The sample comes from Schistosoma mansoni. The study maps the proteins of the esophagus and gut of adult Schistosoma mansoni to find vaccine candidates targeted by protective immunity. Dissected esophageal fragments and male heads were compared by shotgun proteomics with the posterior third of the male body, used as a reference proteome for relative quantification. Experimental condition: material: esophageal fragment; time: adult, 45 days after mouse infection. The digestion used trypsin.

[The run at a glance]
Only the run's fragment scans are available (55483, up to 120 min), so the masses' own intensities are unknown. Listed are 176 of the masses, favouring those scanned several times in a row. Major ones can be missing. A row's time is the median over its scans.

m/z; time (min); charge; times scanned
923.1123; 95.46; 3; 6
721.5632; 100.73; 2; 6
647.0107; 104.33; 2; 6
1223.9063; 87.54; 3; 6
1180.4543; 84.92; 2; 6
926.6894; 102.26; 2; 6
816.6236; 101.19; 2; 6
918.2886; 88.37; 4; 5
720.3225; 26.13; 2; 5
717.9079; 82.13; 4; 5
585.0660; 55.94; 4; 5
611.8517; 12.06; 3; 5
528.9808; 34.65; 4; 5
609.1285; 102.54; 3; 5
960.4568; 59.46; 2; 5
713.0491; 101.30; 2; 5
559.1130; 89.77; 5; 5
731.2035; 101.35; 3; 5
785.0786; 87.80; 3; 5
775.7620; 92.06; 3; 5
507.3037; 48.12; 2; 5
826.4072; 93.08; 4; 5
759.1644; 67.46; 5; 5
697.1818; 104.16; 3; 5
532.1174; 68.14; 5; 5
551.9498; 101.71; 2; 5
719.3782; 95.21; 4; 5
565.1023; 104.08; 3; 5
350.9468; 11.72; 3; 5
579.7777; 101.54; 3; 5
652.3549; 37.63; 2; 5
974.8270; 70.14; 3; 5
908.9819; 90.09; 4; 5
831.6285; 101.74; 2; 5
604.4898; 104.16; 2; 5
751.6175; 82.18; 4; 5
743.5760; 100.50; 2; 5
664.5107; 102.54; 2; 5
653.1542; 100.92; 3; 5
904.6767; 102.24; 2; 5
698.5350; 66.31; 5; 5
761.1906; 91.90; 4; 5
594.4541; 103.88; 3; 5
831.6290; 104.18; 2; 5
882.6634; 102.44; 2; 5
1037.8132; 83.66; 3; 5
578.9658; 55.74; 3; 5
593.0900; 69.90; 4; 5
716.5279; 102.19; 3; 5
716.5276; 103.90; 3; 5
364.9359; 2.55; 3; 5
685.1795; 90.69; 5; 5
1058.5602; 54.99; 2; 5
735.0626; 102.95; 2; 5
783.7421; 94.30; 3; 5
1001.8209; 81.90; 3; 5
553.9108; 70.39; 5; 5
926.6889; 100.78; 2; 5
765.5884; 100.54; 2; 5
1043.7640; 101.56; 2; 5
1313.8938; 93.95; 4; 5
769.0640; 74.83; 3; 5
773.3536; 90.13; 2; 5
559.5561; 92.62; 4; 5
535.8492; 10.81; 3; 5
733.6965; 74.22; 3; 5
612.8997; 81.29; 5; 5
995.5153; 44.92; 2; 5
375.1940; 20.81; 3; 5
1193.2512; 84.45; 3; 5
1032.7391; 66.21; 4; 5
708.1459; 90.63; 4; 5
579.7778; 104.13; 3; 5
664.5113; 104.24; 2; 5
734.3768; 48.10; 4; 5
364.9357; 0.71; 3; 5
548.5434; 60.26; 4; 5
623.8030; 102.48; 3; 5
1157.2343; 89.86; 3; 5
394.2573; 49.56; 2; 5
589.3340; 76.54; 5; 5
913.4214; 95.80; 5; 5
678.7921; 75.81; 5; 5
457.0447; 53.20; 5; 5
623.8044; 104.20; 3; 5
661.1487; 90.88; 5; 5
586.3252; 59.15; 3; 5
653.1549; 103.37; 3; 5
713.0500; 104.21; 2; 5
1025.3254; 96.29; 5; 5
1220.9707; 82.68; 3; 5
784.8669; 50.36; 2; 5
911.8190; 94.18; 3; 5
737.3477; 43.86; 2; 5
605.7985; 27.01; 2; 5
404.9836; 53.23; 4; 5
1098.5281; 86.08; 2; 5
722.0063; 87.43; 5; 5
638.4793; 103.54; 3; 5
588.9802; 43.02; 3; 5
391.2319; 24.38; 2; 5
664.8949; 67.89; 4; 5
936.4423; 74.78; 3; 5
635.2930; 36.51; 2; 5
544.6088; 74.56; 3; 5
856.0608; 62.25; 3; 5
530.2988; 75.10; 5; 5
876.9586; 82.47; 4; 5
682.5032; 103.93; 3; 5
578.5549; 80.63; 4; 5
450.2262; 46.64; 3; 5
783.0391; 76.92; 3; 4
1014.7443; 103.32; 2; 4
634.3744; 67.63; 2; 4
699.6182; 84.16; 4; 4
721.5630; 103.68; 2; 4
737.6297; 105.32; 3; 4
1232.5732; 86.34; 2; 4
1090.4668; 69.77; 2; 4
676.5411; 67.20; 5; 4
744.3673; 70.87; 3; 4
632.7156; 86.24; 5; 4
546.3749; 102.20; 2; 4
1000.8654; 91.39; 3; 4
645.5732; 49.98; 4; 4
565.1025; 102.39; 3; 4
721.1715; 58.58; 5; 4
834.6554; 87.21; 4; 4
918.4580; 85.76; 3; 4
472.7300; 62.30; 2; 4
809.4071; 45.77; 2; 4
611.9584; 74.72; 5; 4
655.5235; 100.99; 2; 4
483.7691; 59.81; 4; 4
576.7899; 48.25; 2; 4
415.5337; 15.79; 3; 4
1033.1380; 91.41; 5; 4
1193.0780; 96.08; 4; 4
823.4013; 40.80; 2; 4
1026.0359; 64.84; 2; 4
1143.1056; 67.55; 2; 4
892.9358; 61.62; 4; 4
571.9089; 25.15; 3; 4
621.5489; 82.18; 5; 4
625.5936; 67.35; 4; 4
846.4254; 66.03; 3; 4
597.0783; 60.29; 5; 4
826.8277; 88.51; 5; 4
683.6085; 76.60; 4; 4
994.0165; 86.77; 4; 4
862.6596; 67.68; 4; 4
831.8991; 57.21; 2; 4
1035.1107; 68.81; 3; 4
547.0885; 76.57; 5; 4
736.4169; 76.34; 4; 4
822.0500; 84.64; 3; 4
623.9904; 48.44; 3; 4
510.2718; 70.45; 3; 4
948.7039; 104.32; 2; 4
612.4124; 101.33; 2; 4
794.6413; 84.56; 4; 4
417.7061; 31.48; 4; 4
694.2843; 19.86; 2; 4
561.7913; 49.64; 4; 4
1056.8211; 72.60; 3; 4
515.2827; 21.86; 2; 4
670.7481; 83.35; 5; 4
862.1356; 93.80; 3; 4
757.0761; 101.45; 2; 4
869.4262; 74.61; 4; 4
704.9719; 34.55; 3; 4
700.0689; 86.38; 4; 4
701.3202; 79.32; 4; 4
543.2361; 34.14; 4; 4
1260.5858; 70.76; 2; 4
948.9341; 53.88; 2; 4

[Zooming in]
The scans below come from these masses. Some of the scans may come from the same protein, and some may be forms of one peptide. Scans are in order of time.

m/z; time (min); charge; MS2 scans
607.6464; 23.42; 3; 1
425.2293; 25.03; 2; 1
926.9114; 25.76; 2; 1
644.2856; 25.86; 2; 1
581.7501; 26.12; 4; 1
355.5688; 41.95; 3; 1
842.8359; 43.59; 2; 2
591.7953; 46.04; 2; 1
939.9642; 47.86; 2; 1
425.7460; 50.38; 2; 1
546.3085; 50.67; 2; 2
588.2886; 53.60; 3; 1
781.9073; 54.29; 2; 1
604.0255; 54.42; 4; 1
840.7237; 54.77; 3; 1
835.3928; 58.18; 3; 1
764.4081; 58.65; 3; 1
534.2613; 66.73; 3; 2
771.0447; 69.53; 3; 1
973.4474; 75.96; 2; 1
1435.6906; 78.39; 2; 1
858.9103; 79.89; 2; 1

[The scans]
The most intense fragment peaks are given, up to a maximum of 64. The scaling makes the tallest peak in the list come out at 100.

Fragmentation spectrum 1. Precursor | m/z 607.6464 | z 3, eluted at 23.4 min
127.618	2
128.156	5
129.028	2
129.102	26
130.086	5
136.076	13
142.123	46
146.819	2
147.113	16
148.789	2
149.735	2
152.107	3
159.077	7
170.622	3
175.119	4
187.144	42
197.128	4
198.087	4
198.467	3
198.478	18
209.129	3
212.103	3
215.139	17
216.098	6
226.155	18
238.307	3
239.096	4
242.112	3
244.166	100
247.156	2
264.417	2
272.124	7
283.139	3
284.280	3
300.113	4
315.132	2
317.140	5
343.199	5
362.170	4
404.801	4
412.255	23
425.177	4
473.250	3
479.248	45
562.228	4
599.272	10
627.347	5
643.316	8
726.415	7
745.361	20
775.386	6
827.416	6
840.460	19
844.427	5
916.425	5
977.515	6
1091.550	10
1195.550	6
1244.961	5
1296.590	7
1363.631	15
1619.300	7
Fragment ions: y1 147.113 | y2 244.166 | y4 412.255 | y6 627.347 | y7 726.415 | y8 840.460 | y9 977.515 | y16²⁺ 775.386 | b2 215.139 | y1-H2O 129.102 | y1-NH3 130.086 | y2-H2O 226.155 | b2-H2O 197.128 | b16-NH3²⁺ 745.361 | a2 187.144 | int(TG) 159.077 | int(TN-H2O) 198.087 | int(NP) 212.103 | int(TN) 216.098 | int(NPA) 283.139
Peptide call: ITGGTGSGVNHNVTNPAPK
Confidence: 99%

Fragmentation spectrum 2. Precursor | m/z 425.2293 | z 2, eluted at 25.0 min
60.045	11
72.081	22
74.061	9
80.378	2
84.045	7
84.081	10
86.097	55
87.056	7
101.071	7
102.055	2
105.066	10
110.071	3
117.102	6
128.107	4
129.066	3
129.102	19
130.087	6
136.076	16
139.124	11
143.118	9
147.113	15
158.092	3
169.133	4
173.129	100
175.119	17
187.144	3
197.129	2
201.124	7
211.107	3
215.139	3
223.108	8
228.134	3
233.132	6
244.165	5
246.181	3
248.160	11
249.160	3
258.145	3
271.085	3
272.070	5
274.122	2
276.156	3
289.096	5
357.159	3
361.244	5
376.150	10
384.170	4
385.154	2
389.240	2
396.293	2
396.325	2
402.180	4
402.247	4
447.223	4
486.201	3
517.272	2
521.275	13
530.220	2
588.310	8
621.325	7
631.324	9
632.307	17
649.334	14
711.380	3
Fragment ions: y1 147.113 | y2 248.160 | y3 361.244 | y4 521.275 | y5 649.334 | b2 201.124 | y1-H2O 129.102 | y1-NH3 130.087 | y5-H2O 631.324 | y5-NH3 632.307 | a1 60.045 | a2 173.129 | int(LT-CO) 187.144 | int(LT-H2O) 197.129 | int(LT) 215.139 | int(C[+57.0215]L) 274.122 | int(QC[+57.0215]) 289.096 | int(IQC[+57.0215]) 402.180 | immonium T 74.061 | immonium Q-NH3 84.045 | immonium K-NH3 84.081 | immonium L/I 86.097 | immonium Q 101.071
Peptide call: SIQC[+57.0215]LTK
Confidence: 90%

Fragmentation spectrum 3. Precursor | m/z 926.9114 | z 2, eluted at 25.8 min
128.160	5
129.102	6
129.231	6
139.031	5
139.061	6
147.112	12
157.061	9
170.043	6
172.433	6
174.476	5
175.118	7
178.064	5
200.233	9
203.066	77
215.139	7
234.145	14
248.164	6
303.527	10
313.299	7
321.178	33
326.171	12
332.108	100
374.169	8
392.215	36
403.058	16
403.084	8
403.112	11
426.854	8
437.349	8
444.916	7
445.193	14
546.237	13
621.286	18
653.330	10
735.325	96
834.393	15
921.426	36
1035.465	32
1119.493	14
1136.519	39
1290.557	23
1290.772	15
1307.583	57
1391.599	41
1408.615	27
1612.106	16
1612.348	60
Fragment ions: y1 147.112 | y2 234.145 | y3 321.178 | y4 392.215 | y6 621.286 | y7 735.325 | y8 834.393 | y9 921.426 | y10 1035.465 | y11 1136.519 | y13 1307.583 | y14 1408.615 | b2 203.066 | b3 332.108 | b4 445.193 | b5 546.237 | y1-H2O 129.102 | y11-NH3 1119.493 | y13-NH3 1290.557 | y14-NH3 1391.599 | int(LT) 215.139 | int(TGNT) 374.169
Peptide call: SDELTGNTNSVNNDASSK
Confidence: 99%

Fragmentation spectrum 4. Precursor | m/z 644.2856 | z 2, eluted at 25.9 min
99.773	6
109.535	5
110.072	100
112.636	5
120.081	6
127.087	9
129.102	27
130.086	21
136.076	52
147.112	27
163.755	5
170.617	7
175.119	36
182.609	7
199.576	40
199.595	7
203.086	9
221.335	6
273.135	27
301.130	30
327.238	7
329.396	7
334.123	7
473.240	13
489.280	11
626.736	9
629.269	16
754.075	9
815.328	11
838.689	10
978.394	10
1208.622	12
Fragment ions: y1 147.112 | y3 473.240 | b2 301.130 | b5 629.269 | b7 815.328 | b8 978.394 | y1-H2O 129.102 | y1-NH3 130.086 | a2 273.135 | immonium H 110.072 | immonium Y 136.076
Peptide call: HYEQAADYYK
Confidence: 99%

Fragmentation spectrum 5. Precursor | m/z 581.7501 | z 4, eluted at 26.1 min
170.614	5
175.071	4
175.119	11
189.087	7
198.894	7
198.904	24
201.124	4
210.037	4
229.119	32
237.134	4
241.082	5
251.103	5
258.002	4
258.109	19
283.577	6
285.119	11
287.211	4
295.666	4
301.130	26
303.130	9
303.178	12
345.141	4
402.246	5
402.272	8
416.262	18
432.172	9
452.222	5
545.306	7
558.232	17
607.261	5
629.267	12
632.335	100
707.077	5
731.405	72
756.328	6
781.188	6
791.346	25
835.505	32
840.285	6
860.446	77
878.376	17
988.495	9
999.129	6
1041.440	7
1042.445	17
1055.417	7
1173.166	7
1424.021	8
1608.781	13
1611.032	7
Fragment ions: y4 452.222 | y10 1055.417 | b2 301.130 | b4 558.232 | b5 629.267
Peptide call: HYEQAADYYKGEESNSSAM[+15.9949]K
Confidence: 90%
Probable co-eluting peptide: SSQEVSELQR/2 at m/z 581.79, with b2 175.071 | y1 175.119 | b3 303.130 | y2 303.178 | y3 416.262 | b4 432.172 | y4 545.306 | y5 632.335 | y6 731.405 | y7 860.446

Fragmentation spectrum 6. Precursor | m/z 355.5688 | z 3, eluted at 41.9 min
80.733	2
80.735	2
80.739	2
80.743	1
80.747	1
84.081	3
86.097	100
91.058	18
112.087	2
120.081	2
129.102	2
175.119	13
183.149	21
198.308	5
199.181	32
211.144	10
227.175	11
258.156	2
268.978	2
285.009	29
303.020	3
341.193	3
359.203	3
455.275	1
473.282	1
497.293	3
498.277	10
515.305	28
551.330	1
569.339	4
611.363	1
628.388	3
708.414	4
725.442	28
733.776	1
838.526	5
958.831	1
Fragment ions: y1 175.119 | y4 515.305 | y4²⁺ 258.156 | y5 628.388 | y6 725.442 | y7 838.526 | b2 227.175 | y4-H2O 497.293 | y4-NH3 498.277 | y5-NH3 611.363 | y6-NH3 708.414 | a2 199.181 | int(IP-CO) 183.149 | int(IP) 211.144 | int(PSR) 341.193 | int(PLPSR) 551.330 | immonium L/I 86.097 | immonium R-NH3 112.087
Peptide call: IIIPLPSRR
Confidence: 99%

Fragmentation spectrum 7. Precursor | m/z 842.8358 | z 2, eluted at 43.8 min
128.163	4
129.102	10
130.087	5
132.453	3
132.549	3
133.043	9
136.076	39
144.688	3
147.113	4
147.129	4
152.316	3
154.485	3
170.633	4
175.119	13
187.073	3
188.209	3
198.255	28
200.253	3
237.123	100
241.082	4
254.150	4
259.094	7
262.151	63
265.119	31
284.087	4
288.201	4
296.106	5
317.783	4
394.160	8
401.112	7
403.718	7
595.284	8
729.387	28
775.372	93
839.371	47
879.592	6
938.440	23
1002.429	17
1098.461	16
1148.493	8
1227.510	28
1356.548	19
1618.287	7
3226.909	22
Fragment ions: y1 175.119 | y2 262.151 | y5 595.284 | y7 839.371 | y8 1002.429 | b2 265.119 | b3 394.160 | y7-CH4SO 775.372 | y8-CH4SO 938.440 | y9-CH4SO 1098.461 | y10-CH4SO 1227.510 | y11-CH4SO 1356.548 | a2 237.123 | int(AD) 187.073 | int(EE-H2O) 241.082 | int(EE) 259.094 | immonium C(cam) 133.043 | immonium Y 136.076
Peptide call: TYEEC[+57.0215]YPM[+15.9949]FADSR
Confidence: 99%

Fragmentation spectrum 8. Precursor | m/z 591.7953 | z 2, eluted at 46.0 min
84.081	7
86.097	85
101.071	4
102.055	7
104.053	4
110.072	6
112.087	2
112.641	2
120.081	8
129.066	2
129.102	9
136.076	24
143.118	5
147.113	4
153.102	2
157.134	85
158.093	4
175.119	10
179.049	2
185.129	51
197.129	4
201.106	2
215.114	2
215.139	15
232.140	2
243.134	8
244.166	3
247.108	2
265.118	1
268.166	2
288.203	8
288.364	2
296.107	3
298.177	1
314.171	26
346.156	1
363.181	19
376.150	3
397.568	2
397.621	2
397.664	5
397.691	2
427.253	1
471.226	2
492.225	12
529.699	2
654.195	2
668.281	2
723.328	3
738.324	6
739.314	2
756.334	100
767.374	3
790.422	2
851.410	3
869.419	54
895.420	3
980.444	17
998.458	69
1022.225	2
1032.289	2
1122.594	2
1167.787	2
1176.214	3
Fragment ions: y1 175.119 | y2 232.140 | y3 363.181 | y4 492.225 | y6 756.334 | y7 869.419 | y8 998.458 | b2 185.129 | b3 314.171 | b4 427.253 | y1-NH3 158.093 | y2-NH3 215.114 | y3-NH3 346.156 | y6-H2O 738.324 | y6-NH3 739.314 | y7-H2O 851.410 | y8-H2O 980.444 | a2 157.134 | int(IE-CO) 215.139 | int(IE) 243.134 | int(YT-H2O) 247.108 | int(YT) 265.118 | immonium L/I 86.097 | immonium E 102.055 | immonium M 104.053 | immonium R-NH3 112.087 | immonium Y 136.076
Peptide call: AIEIYTEMGR
Confidence: 99%

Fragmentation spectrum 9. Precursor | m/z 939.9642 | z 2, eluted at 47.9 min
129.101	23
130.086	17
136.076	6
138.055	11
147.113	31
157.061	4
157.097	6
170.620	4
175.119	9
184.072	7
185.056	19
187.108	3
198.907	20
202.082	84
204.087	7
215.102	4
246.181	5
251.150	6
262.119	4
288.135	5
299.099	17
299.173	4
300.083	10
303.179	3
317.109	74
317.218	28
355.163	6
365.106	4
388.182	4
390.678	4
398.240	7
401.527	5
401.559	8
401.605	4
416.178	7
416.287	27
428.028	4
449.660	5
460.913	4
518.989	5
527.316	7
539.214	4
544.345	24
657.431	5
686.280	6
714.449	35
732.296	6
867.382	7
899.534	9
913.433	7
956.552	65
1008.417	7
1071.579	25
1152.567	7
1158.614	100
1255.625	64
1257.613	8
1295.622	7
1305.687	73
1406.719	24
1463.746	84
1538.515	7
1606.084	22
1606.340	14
Fragment ions: y1 147.113 | y2 246.181 | y3 317.218 | y4 416.287 | y5 544.345 | y6 657.431 | y7 714.449 | y9 899.534 | y10 956.552 | y11 1071.579 | y12 1158.614 | y13 1305.687 | y14 1406.719 | y15 1463.746 | b2 202.082 | b3 317.109 | b4 416.178 | y1-H2O 129.101 | y1-NH3 130.086 | y5-NH3 527.316 | b2-H2O 184.072 | b2-NH3 185.056 | b3-H2O 299.099 | b3-NH3 300.083 | a4 388.182 | int(VG) 157.097 | int(DV-CO) 187.108 | int(DV) 215.102 | int(QGL) 299.173 | int(GLQV) 398.240
Peptide call: NSDVGTFSDGGQGLQVAVK
Confidence: 99%

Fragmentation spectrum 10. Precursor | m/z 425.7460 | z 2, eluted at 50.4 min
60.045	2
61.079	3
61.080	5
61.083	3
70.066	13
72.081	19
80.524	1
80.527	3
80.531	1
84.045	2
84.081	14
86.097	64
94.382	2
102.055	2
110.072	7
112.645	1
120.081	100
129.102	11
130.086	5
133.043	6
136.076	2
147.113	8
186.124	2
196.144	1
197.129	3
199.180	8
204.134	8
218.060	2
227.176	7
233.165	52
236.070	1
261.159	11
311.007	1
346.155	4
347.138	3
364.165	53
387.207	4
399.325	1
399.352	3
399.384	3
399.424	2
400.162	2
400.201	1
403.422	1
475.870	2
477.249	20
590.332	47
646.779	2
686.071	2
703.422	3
Fragment ions: y1 147.113 | y2 204.134 | y3 364.165 | y4 477.249 | y5 590.332 | y6 703.422 | b2 261.159 | y1-H2O 129.102 | y1-NH3 130.086 | y2-H2O 186.124 | y3-H2O 346.155 | y3-NH3 347.138 | a2 233.165 | int(LL-CO) 199.180 | int(C[+57.0215]G) 218.060 | int(LL) 227.176 | int(LLC[+57.0215]) 387.207 | immonium K-NH3 84.081 | immonium L/I 86.097 | immonium F 120.081 | immonium C(cam) 133.043
Peptide call: FLLLC[+57.0215]GK
Confidence: 99%

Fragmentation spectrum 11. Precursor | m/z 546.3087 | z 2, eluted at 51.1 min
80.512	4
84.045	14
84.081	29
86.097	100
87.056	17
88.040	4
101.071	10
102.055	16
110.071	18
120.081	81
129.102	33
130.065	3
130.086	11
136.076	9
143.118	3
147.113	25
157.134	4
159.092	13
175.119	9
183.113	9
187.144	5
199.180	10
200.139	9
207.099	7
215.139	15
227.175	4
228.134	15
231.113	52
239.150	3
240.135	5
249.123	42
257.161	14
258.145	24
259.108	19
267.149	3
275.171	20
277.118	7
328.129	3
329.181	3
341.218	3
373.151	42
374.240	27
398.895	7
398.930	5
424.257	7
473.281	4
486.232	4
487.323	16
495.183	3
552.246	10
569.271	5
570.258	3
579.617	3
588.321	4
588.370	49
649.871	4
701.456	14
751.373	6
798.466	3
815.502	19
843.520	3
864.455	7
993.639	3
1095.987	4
Fragment ions: y1 147.113 | y2 275.171 | y3 374.240 | y4 487.323 | y5 588.370 | y6 701.456 | y7 815.502 | b2 277.118 | y1-H2O 129.102 | y1-NH3 130.086 | y2-H2O 257.161 | y2-NH3 258.145 | y7-NH3 798.466 | b2-H2O 259.108 | b3-H2O 373.151 | b4-H2O 486.232 | a1 102.055 | a2 249.123 | int(LT-CO) 187.144 | int(NL-CO) 200.139 | int(LT) 215.139 | int(NL) 228.134 | int(NLT) 329.181 | int(LVQ) 341.218 | immonium E-H2O 84.045 | immonium K-NH3 84.081 | immonium L/I 86.097 | immonium N 87.056 | immonium Q 101.071 | immonium F 120.081
Peptide call: EFNLTLVQK
Confidence: 99%

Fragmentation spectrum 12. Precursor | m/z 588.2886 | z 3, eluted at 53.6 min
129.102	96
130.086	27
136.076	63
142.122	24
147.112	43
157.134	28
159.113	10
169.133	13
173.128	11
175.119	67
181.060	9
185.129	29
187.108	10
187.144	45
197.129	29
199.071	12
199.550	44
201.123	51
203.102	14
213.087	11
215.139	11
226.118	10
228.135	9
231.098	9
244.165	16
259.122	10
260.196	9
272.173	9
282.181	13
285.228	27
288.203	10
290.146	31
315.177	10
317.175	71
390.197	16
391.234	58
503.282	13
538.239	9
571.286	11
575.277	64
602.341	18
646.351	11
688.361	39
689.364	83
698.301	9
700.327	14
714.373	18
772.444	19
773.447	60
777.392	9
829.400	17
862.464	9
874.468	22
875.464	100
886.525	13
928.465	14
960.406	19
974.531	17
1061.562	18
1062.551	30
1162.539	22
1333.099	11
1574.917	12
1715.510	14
Fragment ions: y1 147.112 | y3 391.234 | y5 714.373 | y6 829.400 | y7 928.465 | y9 1162.539 | b2 215.139 | b7 688.361 | y1-H2O 129.102 | y1-NH3 130.086 | b2-H2O 197.129 | a2 187.144
Peptide call: LTESGLSM[+15.9949]VDWHPFK
Confidence: 99%

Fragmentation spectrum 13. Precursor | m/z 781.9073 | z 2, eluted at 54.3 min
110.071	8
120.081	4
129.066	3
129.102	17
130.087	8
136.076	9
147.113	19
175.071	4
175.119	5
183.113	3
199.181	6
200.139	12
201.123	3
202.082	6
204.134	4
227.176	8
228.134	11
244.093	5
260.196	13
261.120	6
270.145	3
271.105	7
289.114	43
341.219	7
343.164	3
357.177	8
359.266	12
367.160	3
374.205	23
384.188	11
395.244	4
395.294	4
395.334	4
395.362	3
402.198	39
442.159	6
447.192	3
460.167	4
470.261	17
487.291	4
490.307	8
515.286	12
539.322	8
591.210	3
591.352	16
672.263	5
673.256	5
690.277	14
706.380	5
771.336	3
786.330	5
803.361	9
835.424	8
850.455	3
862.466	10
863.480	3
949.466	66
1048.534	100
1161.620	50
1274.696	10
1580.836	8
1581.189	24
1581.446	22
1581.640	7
Fragment ions: y1 147.113 | y2 260.196 | y3 359.266 | y4 490.307 | y5 591.352 | y6 706.380 | y7 835.424 | y8 949.466 | y9 1048.534 | y10 1161.620 | y11 1274.696 | b2 175.071 | b3 289.114 | b4 402.198 | b5 515.286 | y1-H2O 129.102 | y1-NH3 130.087 | b3-H2O 271.105 | b4-H2O 384.188 | a3 261.120 | a4 374.205 | a5 487.291 | int(LL-CO) 199.181 | int(NL-CO) 200.139 | int(SN) 202.082 | int(LL) 227.176 | int(NL) 228.134 | int(NE) 244.093 | int(NLL) 341.219 | int(VNE) 343.164 | int(DTMV) 447.192 | int(NEDT) 460.167
Peptide call: SSNLLVNEDTMVLK
Confidence: 99%

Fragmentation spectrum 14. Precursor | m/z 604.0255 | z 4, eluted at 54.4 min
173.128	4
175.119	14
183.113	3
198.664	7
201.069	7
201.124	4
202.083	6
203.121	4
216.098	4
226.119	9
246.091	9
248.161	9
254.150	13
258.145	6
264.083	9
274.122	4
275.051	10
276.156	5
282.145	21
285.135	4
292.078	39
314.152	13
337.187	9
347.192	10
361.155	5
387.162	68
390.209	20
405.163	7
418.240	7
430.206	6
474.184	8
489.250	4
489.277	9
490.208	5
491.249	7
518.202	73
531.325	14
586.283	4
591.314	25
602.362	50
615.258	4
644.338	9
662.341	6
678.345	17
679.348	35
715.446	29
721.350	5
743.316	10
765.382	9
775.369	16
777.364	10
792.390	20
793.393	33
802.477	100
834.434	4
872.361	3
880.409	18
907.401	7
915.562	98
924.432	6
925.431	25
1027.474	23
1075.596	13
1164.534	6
Fragment ions: no ion series assigned
Peptide call: no reliable match

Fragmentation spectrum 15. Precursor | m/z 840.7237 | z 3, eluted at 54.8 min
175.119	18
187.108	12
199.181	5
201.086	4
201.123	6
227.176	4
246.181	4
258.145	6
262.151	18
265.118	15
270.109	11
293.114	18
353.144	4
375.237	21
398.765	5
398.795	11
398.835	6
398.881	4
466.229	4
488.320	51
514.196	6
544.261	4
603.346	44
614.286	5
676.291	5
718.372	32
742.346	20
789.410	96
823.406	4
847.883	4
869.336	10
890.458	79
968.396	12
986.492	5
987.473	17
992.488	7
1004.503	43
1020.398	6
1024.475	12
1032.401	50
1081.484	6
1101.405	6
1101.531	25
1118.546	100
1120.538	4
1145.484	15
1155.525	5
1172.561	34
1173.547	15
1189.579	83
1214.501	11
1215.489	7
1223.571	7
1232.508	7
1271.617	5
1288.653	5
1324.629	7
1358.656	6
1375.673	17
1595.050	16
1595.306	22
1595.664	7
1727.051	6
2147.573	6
Fragment ions: y1 175.119 | y2 262.151 | y3 375.237 | y4 488.320 | y5 603.346 | y6 718.372 | y7 789.410 | y8 890.458 | y9 1004.503 | y10 1118.546 | y11 1189.579 | y12 1288.653 | y13 1375.673 | b2 293.114 | b7 869.336 | b8 1032.401 | b9 1145.484 | b10 1232.508 | y9-H2O 986.492 | y9-NH3 987.473 | y11-NH3 1172.561 | y12-NH3 1271.617 | y13-NH3 1358.656 | b8-CH4SO 968.396 | b9-CH4SO 1081.484 | b10-H2O 1214.501 | b10-NH3 1215.489 | a2 265.118 | int(SV) 187.108 | int(II-CO) 199.181 | int(IS) 201.123 | int(II) 227.176 | int(KE) 258.145
Peptide call: YEM[+15.9949]GKEDYISVANNTADDIISR
Confidence: 99%

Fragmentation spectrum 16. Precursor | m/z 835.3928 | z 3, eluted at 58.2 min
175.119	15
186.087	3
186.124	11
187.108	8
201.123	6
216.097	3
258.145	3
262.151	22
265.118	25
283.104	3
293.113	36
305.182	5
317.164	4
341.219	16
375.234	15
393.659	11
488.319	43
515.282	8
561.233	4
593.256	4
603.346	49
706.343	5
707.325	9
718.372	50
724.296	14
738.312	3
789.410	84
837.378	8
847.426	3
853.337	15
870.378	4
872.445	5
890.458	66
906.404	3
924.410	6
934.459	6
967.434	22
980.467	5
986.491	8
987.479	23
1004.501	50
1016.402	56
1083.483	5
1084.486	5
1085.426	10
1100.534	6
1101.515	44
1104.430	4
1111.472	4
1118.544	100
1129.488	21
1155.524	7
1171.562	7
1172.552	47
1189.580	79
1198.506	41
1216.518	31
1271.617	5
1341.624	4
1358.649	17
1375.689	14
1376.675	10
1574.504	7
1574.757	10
Against scan 15, the neutral mass is about 15.99 Da lighter. Recurring here: that scan's y5, y6, y7, y8, y9, y10, y11 and y13. Moved by the same mass: that scan's b7 to 853.337, b8 to 1016.402, b9 to 1129.488, b10 to 1216.518.
Fragment ions: y1 175.119 | y2 262.151 | y3 375.234 | y4 488.319 | y5 603.346 | y6 718.372 | y7 789.410 | y8 890.458 | y9 1004.501 | y10 1118.544 | y11 1189.580 | y13 1375.689 | b2 293.113 | b6 738.312 | b7 853.337 | b8 1016.402 | b9 1129.488 | b10 1216.518 | y8-H2O 872.445 | y9-H2O 986.491 | y9-NH3 987.479 | y10-H2O 1100.534 | y10-NH3 1101.515 | y11-H2O 1171.562 | y11-NH3 1172.552 | y12-NH3 1271.617 | y13-NH3 1358.649 | b9-H2O 1111.472 | b10-H2O 1198.506 | a2 265.118 | int(AN) 186.087 | int(GK) 186.124 | int(SV) 187.108 | int(IS) 201.123 | int(NT) 216.097 | int(KE) 258.145 | int(MGK) 317.164
Peptide call: YEMGKEDYISVANNTADDIISR
Confidence: 99%

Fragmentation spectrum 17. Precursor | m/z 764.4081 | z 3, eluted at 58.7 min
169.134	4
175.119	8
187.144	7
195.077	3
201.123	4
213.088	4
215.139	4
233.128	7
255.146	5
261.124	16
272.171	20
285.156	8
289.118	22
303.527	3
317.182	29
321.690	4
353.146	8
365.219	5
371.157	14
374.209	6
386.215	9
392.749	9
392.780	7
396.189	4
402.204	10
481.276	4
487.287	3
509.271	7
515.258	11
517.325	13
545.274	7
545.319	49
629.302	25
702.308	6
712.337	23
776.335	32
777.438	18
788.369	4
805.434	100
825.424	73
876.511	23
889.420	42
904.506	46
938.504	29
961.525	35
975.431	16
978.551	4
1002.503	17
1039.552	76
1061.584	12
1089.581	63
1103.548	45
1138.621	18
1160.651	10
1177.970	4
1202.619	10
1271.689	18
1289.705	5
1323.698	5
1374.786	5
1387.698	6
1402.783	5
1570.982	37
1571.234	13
Fragment ions: y1 175.119 | y2 272.171 | y3 386.215 | y4 515.258 | y5 629.302 | y6 776.335 | y7 889.420 | y8 1002.503 | y9 1103.548 | y10 1202.619 | y12 1387.698 | y14²⁺ 825.424 | b5 545.319 | b6²⁺ 321.690 | b7 805.434 | b8 904.506 | b9 961.525 | b10 1089.581 | b12 1289.705 | b13 1402.783 | y2-NH3 255.146 | y6-CH4SO 712.337 | y8-CH4SO 938.504 | y9-CH4SO 1039.552 | y10-CH4SO 1138.621 | y12-CH4SO 1323.698 | b12-H2O 1271.689 | a5 517.325 | a7 777.438 | a8 876.511 | a10 1061.584 | a13 1374.786 | int(TI-CO) 187.144 | int(VT) 201.123 | int(TI) 215.139 | int(PY-CO) 233.128 | int(PY) 261.124 | int(VGQ) 285.156 | int(IPY) 374.209 | int(PYVGQ) 545.274
Peptide call: ARGFIPYVGQVTIIM[+15.9949]NENPR
Confidence: 90%

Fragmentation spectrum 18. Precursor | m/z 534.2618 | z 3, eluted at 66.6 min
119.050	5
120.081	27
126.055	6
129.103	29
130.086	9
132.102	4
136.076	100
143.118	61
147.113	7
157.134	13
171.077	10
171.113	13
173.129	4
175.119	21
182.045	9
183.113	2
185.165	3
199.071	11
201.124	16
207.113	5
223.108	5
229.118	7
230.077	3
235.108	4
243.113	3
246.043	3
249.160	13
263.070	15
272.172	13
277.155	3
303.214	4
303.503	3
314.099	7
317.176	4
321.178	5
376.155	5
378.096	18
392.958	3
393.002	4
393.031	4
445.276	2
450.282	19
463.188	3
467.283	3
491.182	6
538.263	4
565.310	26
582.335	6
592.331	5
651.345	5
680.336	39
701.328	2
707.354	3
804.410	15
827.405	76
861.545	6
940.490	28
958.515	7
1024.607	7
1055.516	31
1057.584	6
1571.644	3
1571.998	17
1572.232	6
Fragment ions: y1 175.119 | y2 303.214 | y3 450.282 | y4 565.310 | y5 680.336 | y6 827.405 | y7 940.490 | y8 1055.516 | b2 171.113 | a2 143.118 | int(LD-CO) 201.124 | int(LD) 229.118 | int(DM[+15.9949]) 263.070 | int(LDM[+15.9949]) 376.155 | int(DM[+15.9949]D) 378.096 | int(LDM[+15.9949]D) 491.182 | immonium F 120.081
Peptide call: GLLDM[+15.9949]DLFDDFKR
Confidence: 99%
Probable co-eluting peptide: ESYAIYIYKVLRQVHPDTGISSK/5 at m/z 534.29, with y1 147.113 | y3 321.178 | y6 592.331 | y7 707.354 | y8 804.410

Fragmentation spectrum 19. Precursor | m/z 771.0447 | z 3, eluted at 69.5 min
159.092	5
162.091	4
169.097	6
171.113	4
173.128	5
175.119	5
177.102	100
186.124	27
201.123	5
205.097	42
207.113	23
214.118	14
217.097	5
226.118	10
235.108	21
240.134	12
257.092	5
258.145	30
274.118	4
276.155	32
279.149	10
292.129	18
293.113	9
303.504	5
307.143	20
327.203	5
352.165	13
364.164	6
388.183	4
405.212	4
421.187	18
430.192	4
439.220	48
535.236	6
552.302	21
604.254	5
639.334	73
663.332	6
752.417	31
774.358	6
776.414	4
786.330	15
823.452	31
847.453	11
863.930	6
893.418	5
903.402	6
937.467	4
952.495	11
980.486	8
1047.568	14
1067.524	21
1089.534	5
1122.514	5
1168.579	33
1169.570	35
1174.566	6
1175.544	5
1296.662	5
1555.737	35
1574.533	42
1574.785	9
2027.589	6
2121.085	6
Fragment ions: y2 276.155 | y3 439.220 | y4 552.302 | y5 639.334 | y6 752.417 | y7 823.452 | y8 952.495 | y9 1067.524 | y10 1168.579 | y11 1296.662 | y14 1555.737 | y18²⁺ 980.486 | b2 205.097 | b3 352.165 | y2-H2O 258.145 | b4-H2O 421.187 | a2 177.102 | int(GL) 171.113 | int(IS-CO) 173.128 | int(IS) 201.123 | int(FS-CO) 207.113 | int(FS-H2O) 217.097 | int(FS) 235.108 | int(SFG-H2O) 274.118 | int(SFG) 292.129 | int(YE) 293.113 | int(GSDK) 388.183 | int(SFGL) 405.212
Peptide call: GFFSFGLGSDKTDEAISLYEK
Confidence: 99%

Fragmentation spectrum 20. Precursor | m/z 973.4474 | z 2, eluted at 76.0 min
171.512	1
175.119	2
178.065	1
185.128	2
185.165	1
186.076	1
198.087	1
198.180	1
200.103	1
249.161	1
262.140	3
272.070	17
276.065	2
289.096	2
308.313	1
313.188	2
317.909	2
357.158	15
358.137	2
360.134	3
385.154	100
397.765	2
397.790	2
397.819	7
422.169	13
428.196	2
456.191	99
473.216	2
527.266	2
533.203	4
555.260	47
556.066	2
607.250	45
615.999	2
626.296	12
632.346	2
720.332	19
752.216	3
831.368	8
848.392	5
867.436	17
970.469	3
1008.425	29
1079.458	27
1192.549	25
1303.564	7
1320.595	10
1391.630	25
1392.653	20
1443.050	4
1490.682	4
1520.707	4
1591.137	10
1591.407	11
Fragment ions: no ion series assigned
Peptide call: no confident match

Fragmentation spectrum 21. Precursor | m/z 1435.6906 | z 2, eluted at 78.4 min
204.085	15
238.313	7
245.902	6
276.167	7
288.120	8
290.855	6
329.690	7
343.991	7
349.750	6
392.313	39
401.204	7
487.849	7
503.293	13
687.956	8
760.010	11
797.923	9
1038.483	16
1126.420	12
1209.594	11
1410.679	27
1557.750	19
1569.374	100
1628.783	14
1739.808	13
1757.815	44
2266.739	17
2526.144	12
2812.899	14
Fragment ions: y2 276.167 | y4 503.293 | y8 1038.483 | y12 1410.679 | y13 1557.750 | y14 1628.783 | y15 1757.815 | b4 401.204 | y15-H2O 1739.808 | int(SEA) 288.120
Peptide call: LSEALEQENVEAFTTAVQEYDNITR
Confidence: 90%

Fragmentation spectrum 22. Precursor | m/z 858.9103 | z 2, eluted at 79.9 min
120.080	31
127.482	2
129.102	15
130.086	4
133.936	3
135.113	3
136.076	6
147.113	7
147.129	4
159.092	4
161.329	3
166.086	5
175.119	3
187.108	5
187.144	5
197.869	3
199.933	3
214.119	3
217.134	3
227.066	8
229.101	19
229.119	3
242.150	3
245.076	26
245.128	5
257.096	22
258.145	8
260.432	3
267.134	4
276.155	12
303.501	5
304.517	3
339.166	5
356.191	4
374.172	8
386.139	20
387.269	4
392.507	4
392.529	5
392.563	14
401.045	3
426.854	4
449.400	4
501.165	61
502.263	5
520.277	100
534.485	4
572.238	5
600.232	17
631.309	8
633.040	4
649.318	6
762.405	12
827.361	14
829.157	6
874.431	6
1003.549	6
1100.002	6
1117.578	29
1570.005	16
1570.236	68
Fragment ions: y1 147.113 | y2 276.155 | y4 520.277 | y5 649.318 | y6 762.405 | y8 1003.549 | y9 1117.578 | b2 257.096 | b3 386.139 | b4 501.165 | b5 600.232 | b7 827.361 | y1-H2O 129.102 | y1-NH3 130.086 | y2-H2O 258.145 | y4-H2O 502.263 | y5-H2O 631.309 | a2 229.101 | a5 572.238 | int(VN) 214.119 | int(PF-CO) 217.134 | int(ED-H2O) 227.066 | int(LQ) 242.150 | int(ED) 245.076 | int(PF) 245.128 | int(NLQ) 356.191 | int(EPF) 374.172 | immonium F 120.080
Peptide call: C[+39.9949]IEDVNLQLEPFEK
Confidence: 75%

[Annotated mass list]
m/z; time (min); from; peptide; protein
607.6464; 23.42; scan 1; ITGGTGSGVNHNVTNPAPK; Serine/threonine kinase (A0A3Q0KQK0)
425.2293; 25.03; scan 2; SIQC[+57.0215]LTK; Putative soluble NSF attachment protein (SNAP) (A0A3Q0KGK8)
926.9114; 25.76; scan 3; SDELTGNTNSVNNDASSK; Serine/threonine kinase (A0A3Q0KQK0)
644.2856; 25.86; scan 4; HYEQAADYYK; Putative soluble NSF attachment protein (SNAP) (A0A3Q0KGK8)
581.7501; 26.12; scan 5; HYEQAADYYKGEESNSSAM[+15.9949]K; Putative soluble NSF attachment protein (SNAP) (A0A3Q0KGK8)
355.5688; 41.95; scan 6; IIIPLPSRR; Calcium uniporter protein (A0A3Q0KH70)
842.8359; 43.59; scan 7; TYEEC[+57.0215]YPM[+15.9949]FADSR; Putative soluble NSF attachment protein (SNAP) (A0A3Q0KGK8)
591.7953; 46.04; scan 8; AIEIYTEMGR; Putative soluble NSF attachment protein (SNAP) (A0A3Q0KGK8)
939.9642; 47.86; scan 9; NSDVGTFSDGGQGLQVAVK; Serine/threonine kinase (A0A3Q0KQK0)
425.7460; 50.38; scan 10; FLLLC[+57.0215]GK; 5'-deoxynucleotidase HDDC2 (A0A5K4EZX9)
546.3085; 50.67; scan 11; EFNLTLVQK; Immunoglobulin-binding protein 1 (A0A5K4F7N6)
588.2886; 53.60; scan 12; LTESGLSM[+15.9949]VDWHPFK; Cytochrome c oxidase assembly protein COX15-like protein (A0A5K4FC44)
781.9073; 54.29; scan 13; SSNLLVNEDTMVLK; Serine/threonine kinase (A0A3Q0KQK0)
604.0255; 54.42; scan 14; unassigned; -
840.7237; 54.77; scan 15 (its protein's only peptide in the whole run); YEM[+15.9949]GKEDYISVANNTADDIISR; NADH dehydrogenase [ubiquinone] 1 alpha subcomplex subunit 2 (G4VFB4) (rests on one peptide)
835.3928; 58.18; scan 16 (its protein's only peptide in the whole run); YEMGKEDYISVANNTADDIISR; NADH dehydrogenase [ubiquinone] 1 alpha subcomplex subunit 2 (G4VFB4) (rests on one peptide)
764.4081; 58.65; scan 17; ARGFIPYVGQVTIIM[+15.9949]NENPR; Signal peptidase complex catalytic subunit SEC11 (G4VN62)
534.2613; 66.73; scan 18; GLLDM[+15.9949]DLFDDFKR; Signal peptidase complex catalytic subunit SEC11 (G4VN62)
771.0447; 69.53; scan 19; GFFSFGLGSDKTDEAISLYEK; Putative soluble NSF attachment protein (SNAP) (A0A3Q0KGK8)
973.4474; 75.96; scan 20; unassigned; -
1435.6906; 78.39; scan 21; LSEALEQENVEAFTTAVQEYDNITR; Putative soluble NSF attachment protein (SNAP) (A0A3Q0KGK8)
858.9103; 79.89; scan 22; C[+39.9949]IEDVNLQLEPFEK (uncertain); Calcium uniporter protein (A0A3Q0KH70), if the peptide is right

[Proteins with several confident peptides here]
- Scans 1, 3, 9 and 13: 4 peptides of Serine/threonine kinase (A0A3Q0KQK0). These scans cover residues 7-25, 117-135, 252-265 and 535-552 of its 640 residues.
- Scans 2, 4, 5, 7, 8, 19 and 21: 7 peptides of Putative soluble NSF attachment protein (SNAP) (A0A3Q0KGK8). These scans cover residues 22-42, 95-111, 139-158, 222-234 and 246-270 of its 293 residues.
- Scans 17 and 18: 2 peptides of Signal peptidase complex catalytic subunit SEC11 (G4VN62). These scans cover residues 2-14 and 144-163 of its 183 residues.